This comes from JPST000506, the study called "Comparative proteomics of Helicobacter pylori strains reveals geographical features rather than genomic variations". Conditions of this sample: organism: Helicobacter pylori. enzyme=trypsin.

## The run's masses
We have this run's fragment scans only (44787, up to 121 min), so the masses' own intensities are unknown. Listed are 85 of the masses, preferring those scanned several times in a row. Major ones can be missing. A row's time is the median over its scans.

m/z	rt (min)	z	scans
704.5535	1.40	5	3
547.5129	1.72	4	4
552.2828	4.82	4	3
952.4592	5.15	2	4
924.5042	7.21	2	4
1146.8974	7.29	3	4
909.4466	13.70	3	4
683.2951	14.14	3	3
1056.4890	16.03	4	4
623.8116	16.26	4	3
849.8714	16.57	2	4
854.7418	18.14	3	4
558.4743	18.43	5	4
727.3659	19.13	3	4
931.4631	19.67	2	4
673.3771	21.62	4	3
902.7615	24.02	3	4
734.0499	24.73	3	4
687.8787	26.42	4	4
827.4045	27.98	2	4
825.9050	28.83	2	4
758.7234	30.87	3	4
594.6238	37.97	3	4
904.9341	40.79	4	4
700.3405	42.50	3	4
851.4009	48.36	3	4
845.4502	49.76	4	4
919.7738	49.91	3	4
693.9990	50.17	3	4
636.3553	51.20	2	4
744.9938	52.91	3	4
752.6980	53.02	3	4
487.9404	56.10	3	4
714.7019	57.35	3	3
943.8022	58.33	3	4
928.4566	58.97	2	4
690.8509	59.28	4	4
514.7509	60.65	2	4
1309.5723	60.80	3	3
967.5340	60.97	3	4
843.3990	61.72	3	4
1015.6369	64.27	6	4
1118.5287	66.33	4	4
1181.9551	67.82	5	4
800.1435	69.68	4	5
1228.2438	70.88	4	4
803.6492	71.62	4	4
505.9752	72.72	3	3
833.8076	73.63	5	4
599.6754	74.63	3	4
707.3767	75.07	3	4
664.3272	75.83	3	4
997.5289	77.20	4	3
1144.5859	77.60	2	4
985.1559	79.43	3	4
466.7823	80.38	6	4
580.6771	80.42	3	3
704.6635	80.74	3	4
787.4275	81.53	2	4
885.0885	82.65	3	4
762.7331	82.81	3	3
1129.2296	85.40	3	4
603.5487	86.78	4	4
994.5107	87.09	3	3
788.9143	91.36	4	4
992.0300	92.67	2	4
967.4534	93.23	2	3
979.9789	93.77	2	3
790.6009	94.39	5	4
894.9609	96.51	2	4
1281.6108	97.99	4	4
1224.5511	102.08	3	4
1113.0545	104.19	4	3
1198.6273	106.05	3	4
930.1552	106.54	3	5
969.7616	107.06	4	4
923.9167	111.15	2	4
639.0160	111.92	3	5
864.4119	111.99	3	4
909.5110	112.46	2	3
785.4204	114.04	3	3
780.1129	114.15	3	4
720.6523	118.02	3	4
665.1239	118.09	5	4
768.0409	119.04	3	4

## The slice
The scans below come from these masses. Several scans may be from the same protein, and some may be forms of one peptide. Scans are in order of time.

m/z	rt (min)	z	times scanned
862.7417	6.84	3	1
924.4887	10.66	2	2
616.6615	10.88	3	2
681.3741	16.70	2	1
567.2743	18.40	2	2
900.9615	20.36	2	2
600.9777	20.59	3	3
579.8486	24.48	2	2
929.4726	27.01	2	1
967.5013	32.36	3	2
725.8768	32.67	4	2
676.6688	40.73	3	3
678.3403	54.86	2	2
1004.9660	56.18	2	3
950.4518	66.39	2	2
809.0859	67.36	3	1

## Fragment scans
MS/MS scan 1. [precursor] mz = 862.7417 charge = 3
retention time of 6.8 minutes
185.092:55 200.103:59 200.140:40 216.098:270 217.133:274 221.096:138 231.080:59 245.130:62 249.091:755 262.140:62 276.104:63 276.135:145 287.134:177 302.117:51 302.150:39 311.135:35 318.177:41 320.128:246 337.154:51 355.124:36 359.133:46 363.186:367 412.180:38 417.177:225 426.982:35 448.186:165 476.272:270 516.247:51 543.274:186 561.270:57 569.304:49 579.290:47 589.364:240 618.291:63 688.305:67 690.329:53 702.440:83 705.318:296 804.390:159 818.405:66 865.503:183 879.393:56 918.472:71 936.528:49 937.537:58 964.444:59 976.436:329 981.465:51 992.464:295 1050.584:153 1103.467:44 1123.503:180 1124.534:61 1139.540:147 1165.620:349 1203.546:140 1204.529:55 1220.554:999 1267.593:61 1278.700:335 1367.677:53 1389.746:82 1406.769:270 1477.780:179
Interpretation: TNAYKN(deam)GELFQVPFGDVSANDNGK
Posterior probability: 0.80
Could also be: none close
From: Outer membrane protein (B0X69_07355, A0A4Y4WT58), if the peptide is right
Interpreted peaks: 216.098 (b(2)), 287.134 (b(3)), 302.150 (internal-PFG), 318.177 (y(3)), 320.128 (internal-FGD), 417.177 (internal-PFGD), 516.247 (internal-PFGDV), 561.270 (b(5)-NH3), 618.291 (y(6)), 705.318 (y(7)), 804.390 (y(8)), 879.393 (b(8)), 976.436 (y(10)), 992.464 (b(9)), 1123.503 (y(11)), 1139.540 (b(10)), 1203.546 (y(12)-NH3), 1220.554 (y(12)), 1267.593 (b(11))

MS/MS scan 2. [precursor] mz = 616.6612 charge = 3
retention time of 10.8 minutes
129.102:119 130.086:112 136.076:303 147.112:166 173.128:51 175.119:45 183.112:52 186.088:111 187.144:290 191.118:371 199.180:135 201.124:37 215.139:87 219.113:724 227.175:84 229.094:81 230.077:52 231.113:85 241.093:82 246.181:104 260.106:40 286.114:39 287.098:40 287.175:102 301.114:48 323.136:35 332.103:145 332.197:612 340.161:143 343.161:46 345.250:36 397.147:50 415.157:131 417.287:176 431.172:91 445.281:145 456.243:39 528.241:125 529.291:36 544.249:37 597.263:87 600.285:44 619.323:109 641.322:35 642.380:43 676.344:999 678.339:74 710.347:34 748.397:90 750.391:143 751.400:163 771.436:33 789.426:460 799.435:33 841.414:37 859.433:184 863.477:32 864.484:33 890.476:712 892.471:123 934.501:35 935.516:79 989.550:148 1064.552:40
Interpretation: FALIGGDGQVTLGNC(cam)VVK
Posterior probability: 0.99
Could also be: none close
From: ATP-dependent protease subunit HslV (hslV, O25253)
Interpreted peaks: 129.102 (y(1)-H2O), 130.086 (y(1)-NH3), 147.112 (y(1)), 173.128 (y(3)(2+)), 183.112 (internal-VT-H2O), 186.088 (internal-GQ), 187.144 (internal-TL-CO), 191.118 (a(2)), 199.180 (internal-LI-CO), 201.124 (internal-VT), 215.139 (internal-TL), 219.113 (b(2)), 227.175 (internal-LI), 230.077 (internal-GGD), 246.181 (y(2)), 260.106 (internal-C(cam)V), 287.098 (internal-GGDG), 301.114 (internal-DGQ), 332.103 (internal-GNC(cam)), 332.197 (b(3)), 343.161 (internal-IGGD), 345.250 (y(3)), 417.287 (a(4)), 431.172 (internal-GNC(cam)V), 445.281 (b(4)), 619.323 (y(5)), 676.344 (y(6)), 789.426 (y(7)), 841.414 (b(9)-H2O), 859.433 (b(9)), 890.476 (y(8)), 989.550 (y(9))

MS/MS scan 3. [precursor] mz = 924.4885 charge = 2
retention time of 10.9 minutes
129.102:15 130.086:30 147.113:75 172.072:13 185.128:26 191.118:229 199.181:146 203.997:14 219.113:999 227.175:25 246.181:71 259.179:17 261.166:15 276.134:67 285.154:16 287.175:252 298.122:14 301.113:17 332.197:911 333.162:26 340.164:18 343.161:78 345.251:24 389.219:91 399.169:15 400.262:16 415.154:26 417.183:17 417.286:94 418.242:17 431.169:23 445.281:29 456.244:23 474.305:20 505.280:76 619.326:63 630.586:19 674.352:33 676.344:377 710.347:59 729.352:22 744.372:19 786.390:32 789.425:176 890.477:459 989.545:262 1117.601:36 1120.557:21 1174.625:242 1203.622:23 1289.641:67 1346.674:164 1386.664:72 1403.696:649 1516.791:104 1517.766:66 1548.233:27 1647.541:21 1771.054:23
Same neutral mass as scan 2, in a different charge state and at about the same time. Shared peaks include that scan's y(1), y(2), y(3), y(5), y(6), y(7), y(8) and y(9).
Interpretation: FALIGGDGQVTLGNC(cam)VVK
Posterior probability: 0.99
Could also be: none close
From: ATP-dependent protease subunit HslV (hslV, O25253)
Interpreted peaks: 129.102 (y(1)-H2O), 130.086 (y(1)-NH3), 147.113 (y(1)), 172.072 (internal-GN), 185.128 (internal-AL), 191.118 (a(2)), 199.181 (internal-LI-CO), 219.113 (b(2)), 227.175 (internal-LI), 246.181 (y(2)), 285.154 (internal-GQV), 301.113 (internal-DGQ), 332.197 (b(3)), 343.161 (internal-IGGD), 345.251 (y(3)), 417.286 (a(4)), 431.169 (internal-GNC(cam)V), 445.281 (b(4)), 505.280 (y(4)), 619.326 (y(5)), 674.352 (b(7)), 676.344 (y(6)), 789.425 (y(7)), 890.477 (y(8)), 989.545 (y(9)), 1117.601 (y(10)), 1174.625 (y(11)), 1289.641 (y(12)), 1346.674 (y(13)), 1386.664 (y(14)-NH3), 1403.696 (y(14)), 1516.791 (y(15))

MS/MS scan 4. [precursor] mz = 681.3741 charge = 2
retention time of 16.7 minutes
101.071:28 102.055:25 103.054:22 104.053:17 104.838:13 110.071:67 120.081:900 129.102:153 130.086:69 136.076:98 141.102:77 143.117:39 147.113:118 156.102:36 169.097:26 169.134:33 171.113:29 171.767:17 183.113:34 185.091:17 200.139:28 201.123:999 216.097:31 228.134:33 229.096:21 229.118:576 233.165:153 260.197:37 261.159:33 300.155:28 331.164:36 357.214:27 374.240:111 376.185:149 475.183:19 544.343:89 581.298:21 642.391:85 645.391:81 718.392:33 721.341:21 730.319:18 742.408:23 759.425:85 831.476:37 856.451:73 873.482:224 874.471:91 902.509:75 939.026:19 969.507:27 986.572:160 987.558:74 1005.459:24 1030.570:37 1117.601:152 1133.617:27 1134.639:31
Interpretation: DLFLNNTGLNLK
Posterior probability: 0.99
Could also be: none close
From: TonB-dependent receptor (RGC63_02440, A0AAW9KMU5)
Interpreted peaks: 120.081 (F immonium), 129.102 (y(1)-H2O), 130.086 (y(1)-NH3), 143.117 (internal-GL-CO), 147.113 (y(1)), 171.113 (internal-GL), 200.139 (internal-LN-CO), 201.123 (a(2)), 216.097 (internal-NT), 228.134 (internal-LN), 229.096 (internal-NN), 229.118 (b(2)), 233.165 (internal-LF-CO), 260.197 (y(2)), 261.159 (internal-LF), 357.214 (y(3)-NH3), 374.240 (y(3)), 376.185 (b(3)), 544.343 (y(5)), 645.391 (y(6)), 742.408 (y(7)-NH3), 759.425 (y(7)), 856.451 (y(8)-NH3), 873.482 (y(8)), 874.471 (y(8) M+1), 986.572 (y(9)), 1133.617 (y(10)), 1134.639 (y(10) M+1)

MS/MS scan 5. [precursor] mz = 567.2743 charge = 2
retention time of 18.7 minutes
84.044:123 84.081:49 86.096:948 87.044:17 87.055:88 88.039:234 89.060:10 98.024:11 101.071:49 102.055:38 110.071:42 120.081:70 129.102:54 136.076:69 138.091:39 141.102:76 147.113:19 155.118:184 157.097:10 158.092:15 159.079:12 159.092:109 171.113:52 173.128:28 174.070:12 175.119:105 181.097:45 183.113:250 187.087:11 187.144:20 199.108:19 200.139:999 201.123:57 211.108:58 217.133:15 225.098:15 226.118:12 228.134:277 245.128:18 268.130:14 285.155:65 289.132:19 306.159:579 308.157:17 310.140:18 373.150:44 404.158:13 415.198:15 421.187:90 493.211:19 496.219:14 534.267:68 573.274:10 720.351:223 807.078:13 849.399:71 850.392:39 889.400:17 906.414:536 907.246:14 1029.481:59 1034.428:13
Interpretation: NLGEWLDMR
Posterior probability: 0.99
Could also be: none close
From: Cytochrome bc complex cytochrome b subunit (RGC53_03880, A0AAW8XF19)
Interpreted peaks: 84.044 (E-H2O immonium), 86.096 (L/I immonium), 87.055 (a(1)), 88.039 (D immonium), 102.055 (E immonium), 158.092 (y(1)-NH3), 159.092 (W immonium), 171.113 (internal-LG), 175.119 (y(1)), 200.139 (a(2)), 211.108 (b(2)-NH3), 228.134 (b(2)), 268.130 (b(3)-NH3), 285.155 (b(3)), 289.132 (y(2)-NH3), 306.159 (y(2)), 373.150 (internal-GEW), 404.158 (y(3)-NH3), 415.198 (internal-WLD), 421.187 (y(3)), 534.267 (y(4)), 720.351 (y(5)), 849.399 (y(6)), 850.392 (y(6) M+1), 906.414 (y(7))

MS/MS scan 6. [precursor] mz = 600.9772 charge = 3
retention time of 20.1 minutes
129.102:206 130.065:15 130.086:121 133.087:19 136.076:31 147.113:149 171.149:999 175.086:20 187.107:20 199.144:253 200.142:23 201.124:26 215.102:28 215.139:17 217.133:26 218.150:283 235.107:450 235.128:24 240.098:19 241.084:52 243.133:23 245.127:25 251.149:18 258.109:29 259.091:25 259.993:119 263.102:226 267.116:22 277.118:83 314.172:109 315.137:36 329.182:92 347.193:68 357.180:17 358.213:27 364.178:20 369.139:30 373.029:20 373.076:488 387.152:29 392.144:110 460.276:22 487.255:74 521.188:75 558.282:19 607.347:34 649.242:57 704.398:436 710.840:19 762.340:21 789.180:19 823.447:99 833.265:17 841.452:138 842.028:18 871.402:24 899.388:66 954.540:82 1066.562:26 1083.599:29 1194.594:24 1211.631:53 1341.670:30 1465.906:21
Interpretation: VVDFEEQLHPFLEAK
Posterior probability: 0.99
Could also be: none close
From: ATP synthase subunit alpha (atpA, P55987)
Interpreted peaks: 129.102 (y(1)-H2O), 130.086 (y(1)-NH3), 147.113 (y(1)), 171.149 (a(2)), 187.107 (internal-VD-CO), 199.144 (b(2)), 200.142 (y(2)-H2O), 201.124 (y(2)-NH3), 215.102 (internal-VD), 215.139 (internal-LE-CO), 217.133 (internal-PF-CO), 218.150 (y(2)), 235.107 (internal-DF-CO), 240.098 (internal-EQ-H2O), 241.084 (internal-EE-H2O), 243.133 (internal-LE), 245.127 (internal-PF), 251.149 (internal-LH), 258.109 (internal-EQ), 259.091 (internal-EE), 263.102 (internal-DF), 277.118 (internal-FE), 314.172 (b(3)), 329.182 (y(3)-H2O), 347.193 (y(3)), 358.213 (internal-PFL), 369.139 (internal-EEQ-H2O), 387.152 (internal-EEQ), 392.144 (internal-DFE), 460.276 (y(4)), 487.255 (internal-PFLE), 521.188 (internal-DFEE), 607.347 (y(5)), 704.398 (y(6)), 823.447 (y(7)-H2O), 841.452 (y(7)), 954.540 (y(8)), 1211.631 (y(10))

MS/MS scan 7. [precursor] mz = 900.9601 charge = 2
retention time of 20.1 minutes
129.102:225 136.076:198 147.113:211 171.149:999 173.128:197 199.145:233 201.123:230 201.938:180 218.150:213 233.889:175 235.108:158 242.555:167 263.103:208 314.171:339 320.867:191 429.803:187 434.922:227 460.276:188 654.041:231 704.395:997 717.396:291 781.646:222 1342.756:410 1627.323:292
Same neutral mass as scan 6, at another charge and at about the same time. The peaks in common include scan 6's b(2), b(3), y(1), y(2), y(4) and y(6).
Interpretation: VVDFEEQLHPFLEAK
Posterior probability: 0.90
Could also be: none close
From: ATP synthase subunit alpha (atpA, P55987)
Interpreted peaks: 129.102 (y(1)-H2O), 147.113 (y(1)), 171.149 (a(2)), 199.145 (b(2)), 201.123 (y(2)-NH3), 218.150 (y(2)), 235.108 (internal-DF-CO), 263.103 (internal-DF), 314.171 (b(3)), 460.276 (y(4)), 704.395 (y(6))

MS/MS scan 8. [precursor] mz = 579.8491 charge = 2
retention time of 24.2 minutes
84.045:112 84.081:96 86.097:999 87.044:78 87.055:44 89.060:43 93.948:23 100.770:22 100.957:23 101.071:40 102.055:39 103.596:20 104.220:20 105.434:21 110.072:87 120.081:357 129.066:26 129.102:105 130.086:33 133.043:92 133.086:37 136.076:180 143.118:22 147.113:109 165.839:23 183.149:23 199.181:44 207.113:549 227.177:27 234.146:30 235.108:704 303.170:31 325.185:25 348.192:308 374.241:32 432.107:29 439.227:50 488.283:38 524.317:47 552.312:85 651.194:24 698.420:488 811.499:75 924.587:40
Interpretation: SFLLPLNNLK
Posterior probability: 0.99
Could also be: none close
From: Metallophosphoesterase (AA977_01990, A0A1A9HDX0) (or a close relative)
Interpreted peaks: 84.081 (K-NH3 immonium), 86.097 (L/I immonium), 87.055 (N immonium), 120.081 (F immonium), 129.102 (y(1)-H2O), 130.086 (y(1)-NH3), 147.113 (y(1)), 199.181 (internal-LL-CO), 207.113 (a(2)), 227.177 (internal-LL), 235.108 (b(2)), 325.185 (internal-PLN), 348.192 (b(3)), 374.241 (y(3)), 439.227 (internal-PLNN), 488.283 (y(4)), 552.312 (internal-PLNNL), 698.420 (y(6)), 811.499 (y(7)), 924.587 (y(8))

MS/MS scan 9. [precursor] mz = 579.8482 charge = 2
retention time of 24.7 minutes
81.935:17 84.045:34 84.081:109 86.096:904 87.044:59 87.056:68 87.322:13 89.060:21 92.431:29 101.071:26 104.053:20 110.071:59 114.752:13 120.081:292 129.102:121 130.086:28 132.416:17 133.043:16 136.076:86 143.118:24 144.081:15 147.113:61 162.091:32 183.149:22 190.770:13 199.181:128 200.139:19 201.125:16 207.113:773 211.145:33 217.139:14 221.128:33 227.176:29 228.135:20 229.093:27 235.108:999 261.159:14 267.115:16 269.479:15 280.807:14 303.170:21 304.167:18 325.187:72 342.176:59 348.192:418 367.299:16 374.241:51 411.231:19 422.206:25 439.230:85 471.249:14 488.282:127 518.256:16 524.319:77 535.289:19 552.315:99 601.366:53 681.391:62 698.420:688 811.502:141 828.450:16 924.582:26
Same precursor as scan 8. Recurring here: scan 8's b(2), b(3), y(1), y(3), y(4), y(6), y(7) and y(8).
Interpretation: SFLLPLNNLK
Posterior probability: 0.99
Could also be: none close
From: Metallophosphoesterase (AA977_01990, A0A1A9HDX0) (or a close relative)
Interpreted peaks: 84.081 (K-NH3 immonium), 86.096 (L/I immonium), 87.056 (N immonium), 120.081 (F immonium), 129.102 (y(1)-H2O), 130.086 (y(1)-NH3), 147.113 (y(1)), 183.149 (internal-LP-CO), 199.181 (internal-LL-CO), 200.139 (internal-LN-CO), 207.113 (a(2)), 211.145 (internal-LP), 227.176 (internal-LL), 228.135 (internal-LN), 229.093 (internal-NN), 235.108 (b(2)), 261.159 (internal-FL), 325.187 (internal-PLN), 342.176 (internal-LNN), 348.192 (b(3)), 374.241 (y(3)), 439.230 (internal-PLNN), 488.282 (y(4)), 552.315 (internal-PLNNL), 601.366 (y(5)), 681.391 (y(6)-NH3), 698.420 (y(6)), 811.502 (y(7)), 924.582 (y(8))

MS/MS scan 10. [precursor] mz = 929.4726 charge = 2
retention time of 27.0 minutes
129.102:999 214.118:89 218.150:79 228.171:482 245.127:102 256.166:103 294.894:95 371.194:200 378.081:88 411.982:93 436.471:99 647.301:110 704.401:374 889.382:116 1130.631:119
Interpretation: (cam)-VVDFEEQLHPFLEAK
Posterior probability: 0.35
Could also be: none close
From: ATP synthase subunit alpha (atpA, P55987), if the peptide is right
Interpreted peaks: 129.102 (a(1)), 218.150 (y(2)), 228.171 (a(2)), 245.127 (internal-PF), 256.166 (b(2)), 371.194 (b(3)), 647.301 (b(5)), 704.401 (y(6))

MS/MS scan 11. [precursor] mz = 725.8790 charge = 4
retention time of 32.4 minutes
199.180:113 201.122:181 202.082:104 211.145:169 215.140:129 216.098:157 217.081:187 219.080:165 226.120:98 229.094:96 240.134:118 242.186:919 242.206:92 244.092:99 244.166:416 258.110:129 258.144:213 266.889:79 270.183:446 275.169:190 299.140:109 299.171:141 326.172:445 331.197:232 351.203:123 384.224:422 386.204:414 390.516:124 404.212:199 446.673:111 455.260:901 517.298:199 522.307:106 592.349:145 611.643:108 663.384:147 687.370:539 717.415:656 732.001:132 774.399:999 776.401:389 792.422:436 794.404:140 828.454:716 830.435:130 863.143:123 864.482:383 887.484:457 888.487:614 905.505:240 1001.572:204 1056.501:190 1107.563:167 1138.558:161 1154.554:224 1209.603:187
Interpretation: (cam)-VLNALGEPIDGKGEIETNEFSLIEQK
Posterior probability: 0.40
Could also be: none close
From: ATP synthase subunit alpha (atpA, P55987), if the peptide is right
Interpreted peaks: 242.186 (a(2)), 258.144 (y(2)-NH3), 270.183 (b(2)), 275.169 (y(2)), 299.171 (internal-LNA), 326.172 (internal-PID), 384.224 (b(3)), 386.204 (y(3)-H2O), 404.212 (y(3)), 455.260 (b(4)), 517.298 (y(4)), 717.415 (y(6)), 864.482 (y(7)), 1107.563 (y(9)), 1138.558 (y(20)(2+))

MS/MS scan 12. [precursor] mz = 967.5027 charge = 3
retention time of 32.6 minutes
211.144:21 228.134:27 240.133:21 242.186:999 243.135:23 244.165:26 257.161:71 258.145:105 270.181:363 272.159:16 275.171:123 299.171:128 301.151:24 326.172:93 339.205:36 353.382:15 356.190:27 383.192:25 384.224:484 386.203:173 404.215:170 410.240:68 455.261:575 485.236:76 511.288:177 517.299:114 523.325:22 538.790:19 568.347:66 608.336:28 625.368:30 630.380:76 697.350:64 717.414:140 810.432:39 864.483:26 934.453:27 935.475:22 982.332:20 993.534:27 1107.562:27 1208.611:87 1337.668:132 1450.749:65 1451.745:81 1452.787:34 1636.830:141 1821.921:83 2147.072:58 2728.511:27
Interpretation: (cam)-VLNALGEPIDGKGEIETNEFSLIEQK
Posterior probability: 0.75
Could also be: none close
From: ATP synthase subunit alpha (atpA, P55987), if the peptide is right
Interpreted peaks: 211.144 (internal-PI), 228.134 (internal-LN), 242.186 (a(2)), 243.135 (internal-EI), 257.161 (y(2)-H2O), 258.145 (y(2)-NH3), 270.181 (b(2)), 275.171 (y(2)), 299.171 (internal-LNA), 301.151 (internal-DGK), 326.172 (internal-PID), 356.190 (internal-NALG), 383.192 (internal-PIDG), 384.224 (b(3)), 386.203 (y(3)-H2O), 404.215 (y(3)), 455.261 (b(4)), 511.288 (internal-PIDGK), 517.299 (y(4)), 568.347 (b(5)), 608.336 (b(6)-NH3), 625.368 (b(6)), 630.380 (y(5)), 717.414 (y(6)), 864.483 (y(7)), 993.534 (y(8)), 1107.562 (y(9)), 1208.611 (y(10)), 1337.668 (y(11)), 1450.749 (b(14)), 1451.745 (b(14) M+1), 1636.830 (y(14)), 1821.921 (y(16)), 2147.072 (y(19))

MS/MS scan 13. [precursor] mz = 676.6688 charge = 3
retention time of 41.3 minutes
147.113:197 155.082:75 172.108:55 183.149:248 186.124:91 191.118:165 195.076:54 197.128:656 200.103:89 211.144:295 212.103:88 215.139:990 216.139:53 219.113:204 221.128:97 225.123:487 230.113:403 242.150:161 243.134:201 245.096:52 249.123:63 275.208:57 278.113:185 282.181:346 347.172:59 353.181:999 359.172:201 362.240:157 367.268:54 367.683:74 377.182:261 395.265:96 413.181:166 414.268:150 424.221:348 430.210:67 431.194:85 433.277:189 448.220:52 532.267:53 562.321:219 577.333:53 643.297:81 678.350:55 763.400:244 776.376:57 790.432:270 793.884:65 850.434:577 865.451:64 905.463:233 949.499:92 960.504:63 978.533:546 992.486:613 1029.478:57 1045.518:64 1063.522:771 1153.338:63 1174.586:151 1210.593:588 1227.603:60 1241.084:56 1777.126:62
Interpretation: ELQAFTQFASDLDEASKK
Posterior probability: 0.99
Could also be: none close
From: ATP synthase subunit alpha (atpA, P55987)
Interpreted peaks: 147.113 (y(1)), 172.108 (internal-QA-CO), 191.118 (internal-AF-CO), 200.103 (internal-QA), 212.103 (internal-TQ-H2O), 215.139 (a(2)), 216.139 (internal-SK), 219.113 (internal-AF), 221.128 (internal-FT-CO), 225.123 (b(2)-H2O), 230.113 (internal-TQ), 242.150 (internal-LQ), 243.134 (b(2)), 249.123 (internal-FT), 275.208 (y(2)), 347.172 (internal-QAF), 353.181 (b(3)-H2O), 359.172 (internal-FTQ-H2O), 362.240 (y(3)), 377.182 (internal-FTQ), 424.221 (b(4)-H2O), 433.277 (y(4)), 448.220 (internal-QAFT), 532.267 (y(10)(2+)), 562.321 (y(5)), 790.432 (y(7)), 793.884 (y(14)(2+)), 905.463 (y(8)), 992.486 (y(9)), 1045.518 (y(10)-H2O), 1063.522 (y(10)), 1210.593 (y(11))

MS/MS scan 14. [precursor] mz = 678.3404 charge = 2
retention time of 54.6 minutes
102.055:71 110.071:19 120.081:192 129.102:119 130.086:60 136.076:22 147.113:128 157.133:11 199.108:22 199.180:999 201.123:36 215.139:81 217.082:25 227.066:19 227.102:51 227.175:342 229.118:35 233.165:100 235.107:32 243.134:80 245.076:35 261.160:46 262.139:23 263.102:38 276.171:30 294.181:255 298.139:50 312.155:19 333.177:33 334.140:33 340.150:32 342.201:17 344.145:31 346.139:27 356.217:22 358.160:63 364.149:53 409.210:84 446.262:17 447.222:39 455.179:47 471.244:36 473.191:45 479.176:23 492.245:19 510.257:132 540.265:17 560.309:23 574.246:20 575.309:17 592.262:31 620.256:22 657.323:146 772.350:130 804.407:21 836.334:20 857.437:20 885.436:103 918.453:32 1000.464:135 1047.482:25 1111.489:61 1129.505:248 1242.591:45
Interpretation: LLEDLDFTDFK
Posterior probability: 0.99
Could also be: none close
From: 4-hydroxy-3-methylbut-2-en-1-yl diphosphate synthase (flavodoxin) (ispG, Q9ZLL0)
Interpreted peaks: 102.055 (E immonium), 120.081 (F immonium), 129.102 (y(1)-H2O), 130.086 (y(1)-NH3), 147.113 (y(1)), 199.180 (a(2)), 201.123 (internal-DL-CO), 215.139 (internal-LE-CO), 217.082 (internal-TD), 227.066 (internal-ED-H2O), 227.175 (b(2)), 229.118 (internal-DL), 235.107 (internal-DF-CO), 243.134 (internal-LE), 245.076 (internal-ED), 263.102 (internal-DF), 276.171 (y(2)-H2O), 294.181 (y(2)), 340.150 (internal-LED-H2O), 344.145 (internal-DLD), 346.139 (internal-DFT-H2O), 356.217 (b(3)), 358.160 (internal-LED), 364.149 (internal-DFT), 409.210 (y(3)), 471.244 (b(4)), 473.191 (internal-EDLD), 479.176 (internal-DFTD), 492.245 (y(4)-H2O), 510.257 (y(4)), 657.323 (y(5)), 772.350 (y(6)), 885.436 (y(7)), 1000.464 (y(8)), 1111.489 (y(9)-H2O), 1129.505 (y(9)), 1242.591 (y(10))

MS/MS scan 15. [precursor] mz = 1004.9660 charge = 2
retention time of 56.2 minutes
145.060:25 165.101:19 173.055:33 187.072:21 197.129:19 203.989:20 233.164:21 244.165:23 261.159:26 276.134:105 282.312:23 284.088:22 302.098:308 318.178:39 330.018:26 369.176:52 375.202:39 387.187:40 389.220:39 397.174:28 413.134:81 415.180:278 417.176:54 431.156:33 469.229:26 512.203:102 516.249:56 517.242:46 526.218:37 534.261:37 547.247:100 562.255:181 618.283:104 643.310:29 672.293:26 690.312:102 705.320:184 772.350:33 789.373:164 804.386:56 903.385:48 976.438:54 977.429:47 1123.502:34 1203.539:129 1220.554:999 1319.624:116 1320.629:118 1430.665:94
Interpretation: N(deam)GELFQVPFGDVSANDNGK
Posterior probability: 0.98
Could also be: none close
From: Outer membrane protein (B0X69_07355, A0A4Y4WT58)
Interpreted peaks: 145.060 (a(2)), 173.055 (b(2)), 187.072 (internal-GE), 197.129 (internal-VP), 233.164 (internal-LF-CO), 261.159 (internal-LF), 276.134 (internal-FQ), 284.088 (b(3)-H2O), 302.098 (b(3)), 318.178 (y(3)), 375.202 (internal-FQV), 387.187 (a(4)), 389.220 (internal-LFQ), 397.174 (b(4)-H2O), 415.180 (b(4)), 417.176 (internal-PFGD), 516.249 (internal-PFGDV), 534.261 (a(5)), 547.247 (y(5)), 562.255 (b(5)), 618.283 (y(6)), 672.293 (b(6)-H2O), 690.312 (b(6)), 705.320 (y(7)), 772.350 (b(7)-NH3), 789.373 (b(7)), 804.386 (y(8)), 976.438 (y(10)), 977.429 (y(10) M+1), 1123.502 (y(11)), 1203.539 (y(12)-NH3), 1220.554 (y(12)), 1319.624 (y(13)), 1320.629 (y(13) M+1), 1430.665 (y(14)-NH3)

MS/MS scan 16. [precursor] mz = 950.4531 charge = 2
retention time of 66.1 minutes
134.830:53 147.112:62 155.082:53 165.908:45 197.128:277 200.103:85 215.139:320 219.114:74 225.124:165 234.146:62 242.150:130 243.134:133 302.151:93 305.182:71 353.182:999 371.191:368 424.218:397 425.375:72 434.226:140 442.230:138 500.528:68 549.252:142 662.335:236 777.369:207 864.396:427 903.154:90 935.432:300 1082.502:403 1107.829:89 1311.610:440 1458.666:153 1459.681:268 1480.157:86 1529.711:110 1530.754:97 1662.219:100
Against scan 13, the neutral mass is about 128.09 Da lighter. The peaks in common include that scan's b(2) and y(1). Shifted by that mass: that scan's y(3) to 234.146 (y(2) here), y(4) to 305.182 (y(3) here), y(5) to 434.226 (y(4) here), y(7) to 662.335 (y(6) here), y(8) to 777.369 (y(7) here).
Interpretation: ELQAFTQFASDLDEASK
Posterior probability: 0.99
Could also be: none close
From: ATP synthase subunit alpha (atpA, P55987)
Interpreted peaks: 147.112 (y(1)), 200.103 (internal-QA), 215.139 (a(2)), 219.114 (internal-AF), 225.124 (b(2)-H2O), 234.146 (y(2)), 242.150 (internal-LQ), 243.134 (b(2)), 305.182 (y(3)), 353.182 (b(3)-H2O), 371.191 (b(3)), 424.218 (b(4)-H2O), 434.226 (y(4)), 442.230 (b(4)), 549.252 (y(5)), 662.335 (y(6)), 777.369 (y(7)), 864.396 (y(8)), 935.432 (y(9)), 1082.502 (y(10)), 1311.610 (y(12)), 1458.666 (y(13)), 1459.681 (y(13) M+1), 1529.711 (y(14))

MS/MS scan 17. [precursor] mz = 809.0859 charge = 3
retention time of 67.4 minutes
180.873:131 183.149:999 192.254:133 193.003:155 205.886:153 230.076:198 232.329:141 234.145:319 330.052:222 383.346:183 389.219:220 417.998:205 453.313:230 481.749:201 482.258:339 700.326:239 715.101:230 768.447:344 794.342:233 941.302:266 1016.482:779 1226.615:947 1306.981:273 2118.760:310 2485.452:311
Interpretation: QIFIGGVAIGGDAPISTQSMTFSK
Posterior probability: 0.90
Could also be: none close
From: 4-hydroxy-3-methylbut-2-en-1-yl diphosphate synthase (flavodoxin) (ispG, Q9ZLL0)
Interpreted peaks: 230.076 (internal-GGD), 234.145 (y(2)), 389.219 (b(3)), 482.258 (y(4)), 700.326 (y(6)), 768.447 (b(8)-H2O), 1016.482 (y(9)), 1226.615 (y(11))

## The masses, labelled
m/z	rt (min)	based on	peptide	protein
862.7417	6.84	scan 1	TNAYKN(deam)GELFQVPFGDVSANDNGK (uncertain)	Outer membrane protein (A0A4Y4WT58), if the peptide is right
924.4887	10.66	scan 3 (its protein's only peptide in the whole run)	FALIGGDGQVTLGNC(cam)VVK	hslV (rests on one peptide)
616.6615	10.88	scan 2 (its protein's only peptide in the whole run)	FALIGGDGQVTLGNC(cam)VVK	hslV (rests on one peptide)
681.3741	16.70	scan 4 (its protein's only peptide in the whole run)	DLFLNNTGLNLK	TonB-dependent receptor (A0AAW9KMU5) (rests on one peptide)
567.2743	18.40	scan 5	NLGEWLDMR	Cytochrome bc complex cytochrome b subunit (A0AAW8XF19)
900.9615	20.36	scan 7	VVDFEEQLHPFLEAK	atpA
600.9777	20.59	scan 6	VVDFEEQLHPFLEAK	atpA
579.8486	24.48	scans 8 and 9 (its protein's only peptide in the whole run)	SFLLPLNNLK	Metallophosphoesterase (A0A1A9HDX0) (or a close relative) (rests on one peptide)
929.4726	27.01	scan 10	(cam)-VVDFEEQLHPFLEAK (only a guess)	atpA, if the peptide is right
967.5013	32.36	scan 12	(cam)-VLNALGEPIDGKGEIETNEFSLIEQK (uncertain)	atpA, if the peptide is right
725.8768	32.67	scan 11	(cam)-VLNALGEPIDGKGEIETNEFSLIEQK (only a guess)	atpA, if the peptide is right
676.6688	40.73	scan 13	ELQAFTQFASDLDEASKK	atpA
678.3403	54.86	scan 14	LLEDLDFTDFK	ispG
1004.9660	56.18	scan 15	N(deam)GELFQVPFGDVSANDNGK	Outer membrane protein (A0A4Y4WT58)
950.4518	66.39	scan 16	ELQAFTQFASDLDEASK	atpA
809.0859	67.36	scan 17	QIFIGGVAIGGDAPISTQSMTFSK	ispG

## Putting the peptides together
- Scans 6, 7, 13 and 16: 3 peptides of ATP synthase subunit alpha (atpA, P55987). These scans cover residues 392-409 and 454-468 of its 503 residues. Scans 10, 11 and 12 may belong here too.
- Scans 14 and 17: 2 peptides of 4-hydroxy-3-methylbut-2-en-1-yl diphosphate synthase (flavodoxin) (ispG, Q9ZLL0). These scans cover residues 10-33 and 161-171 of its 359 residues.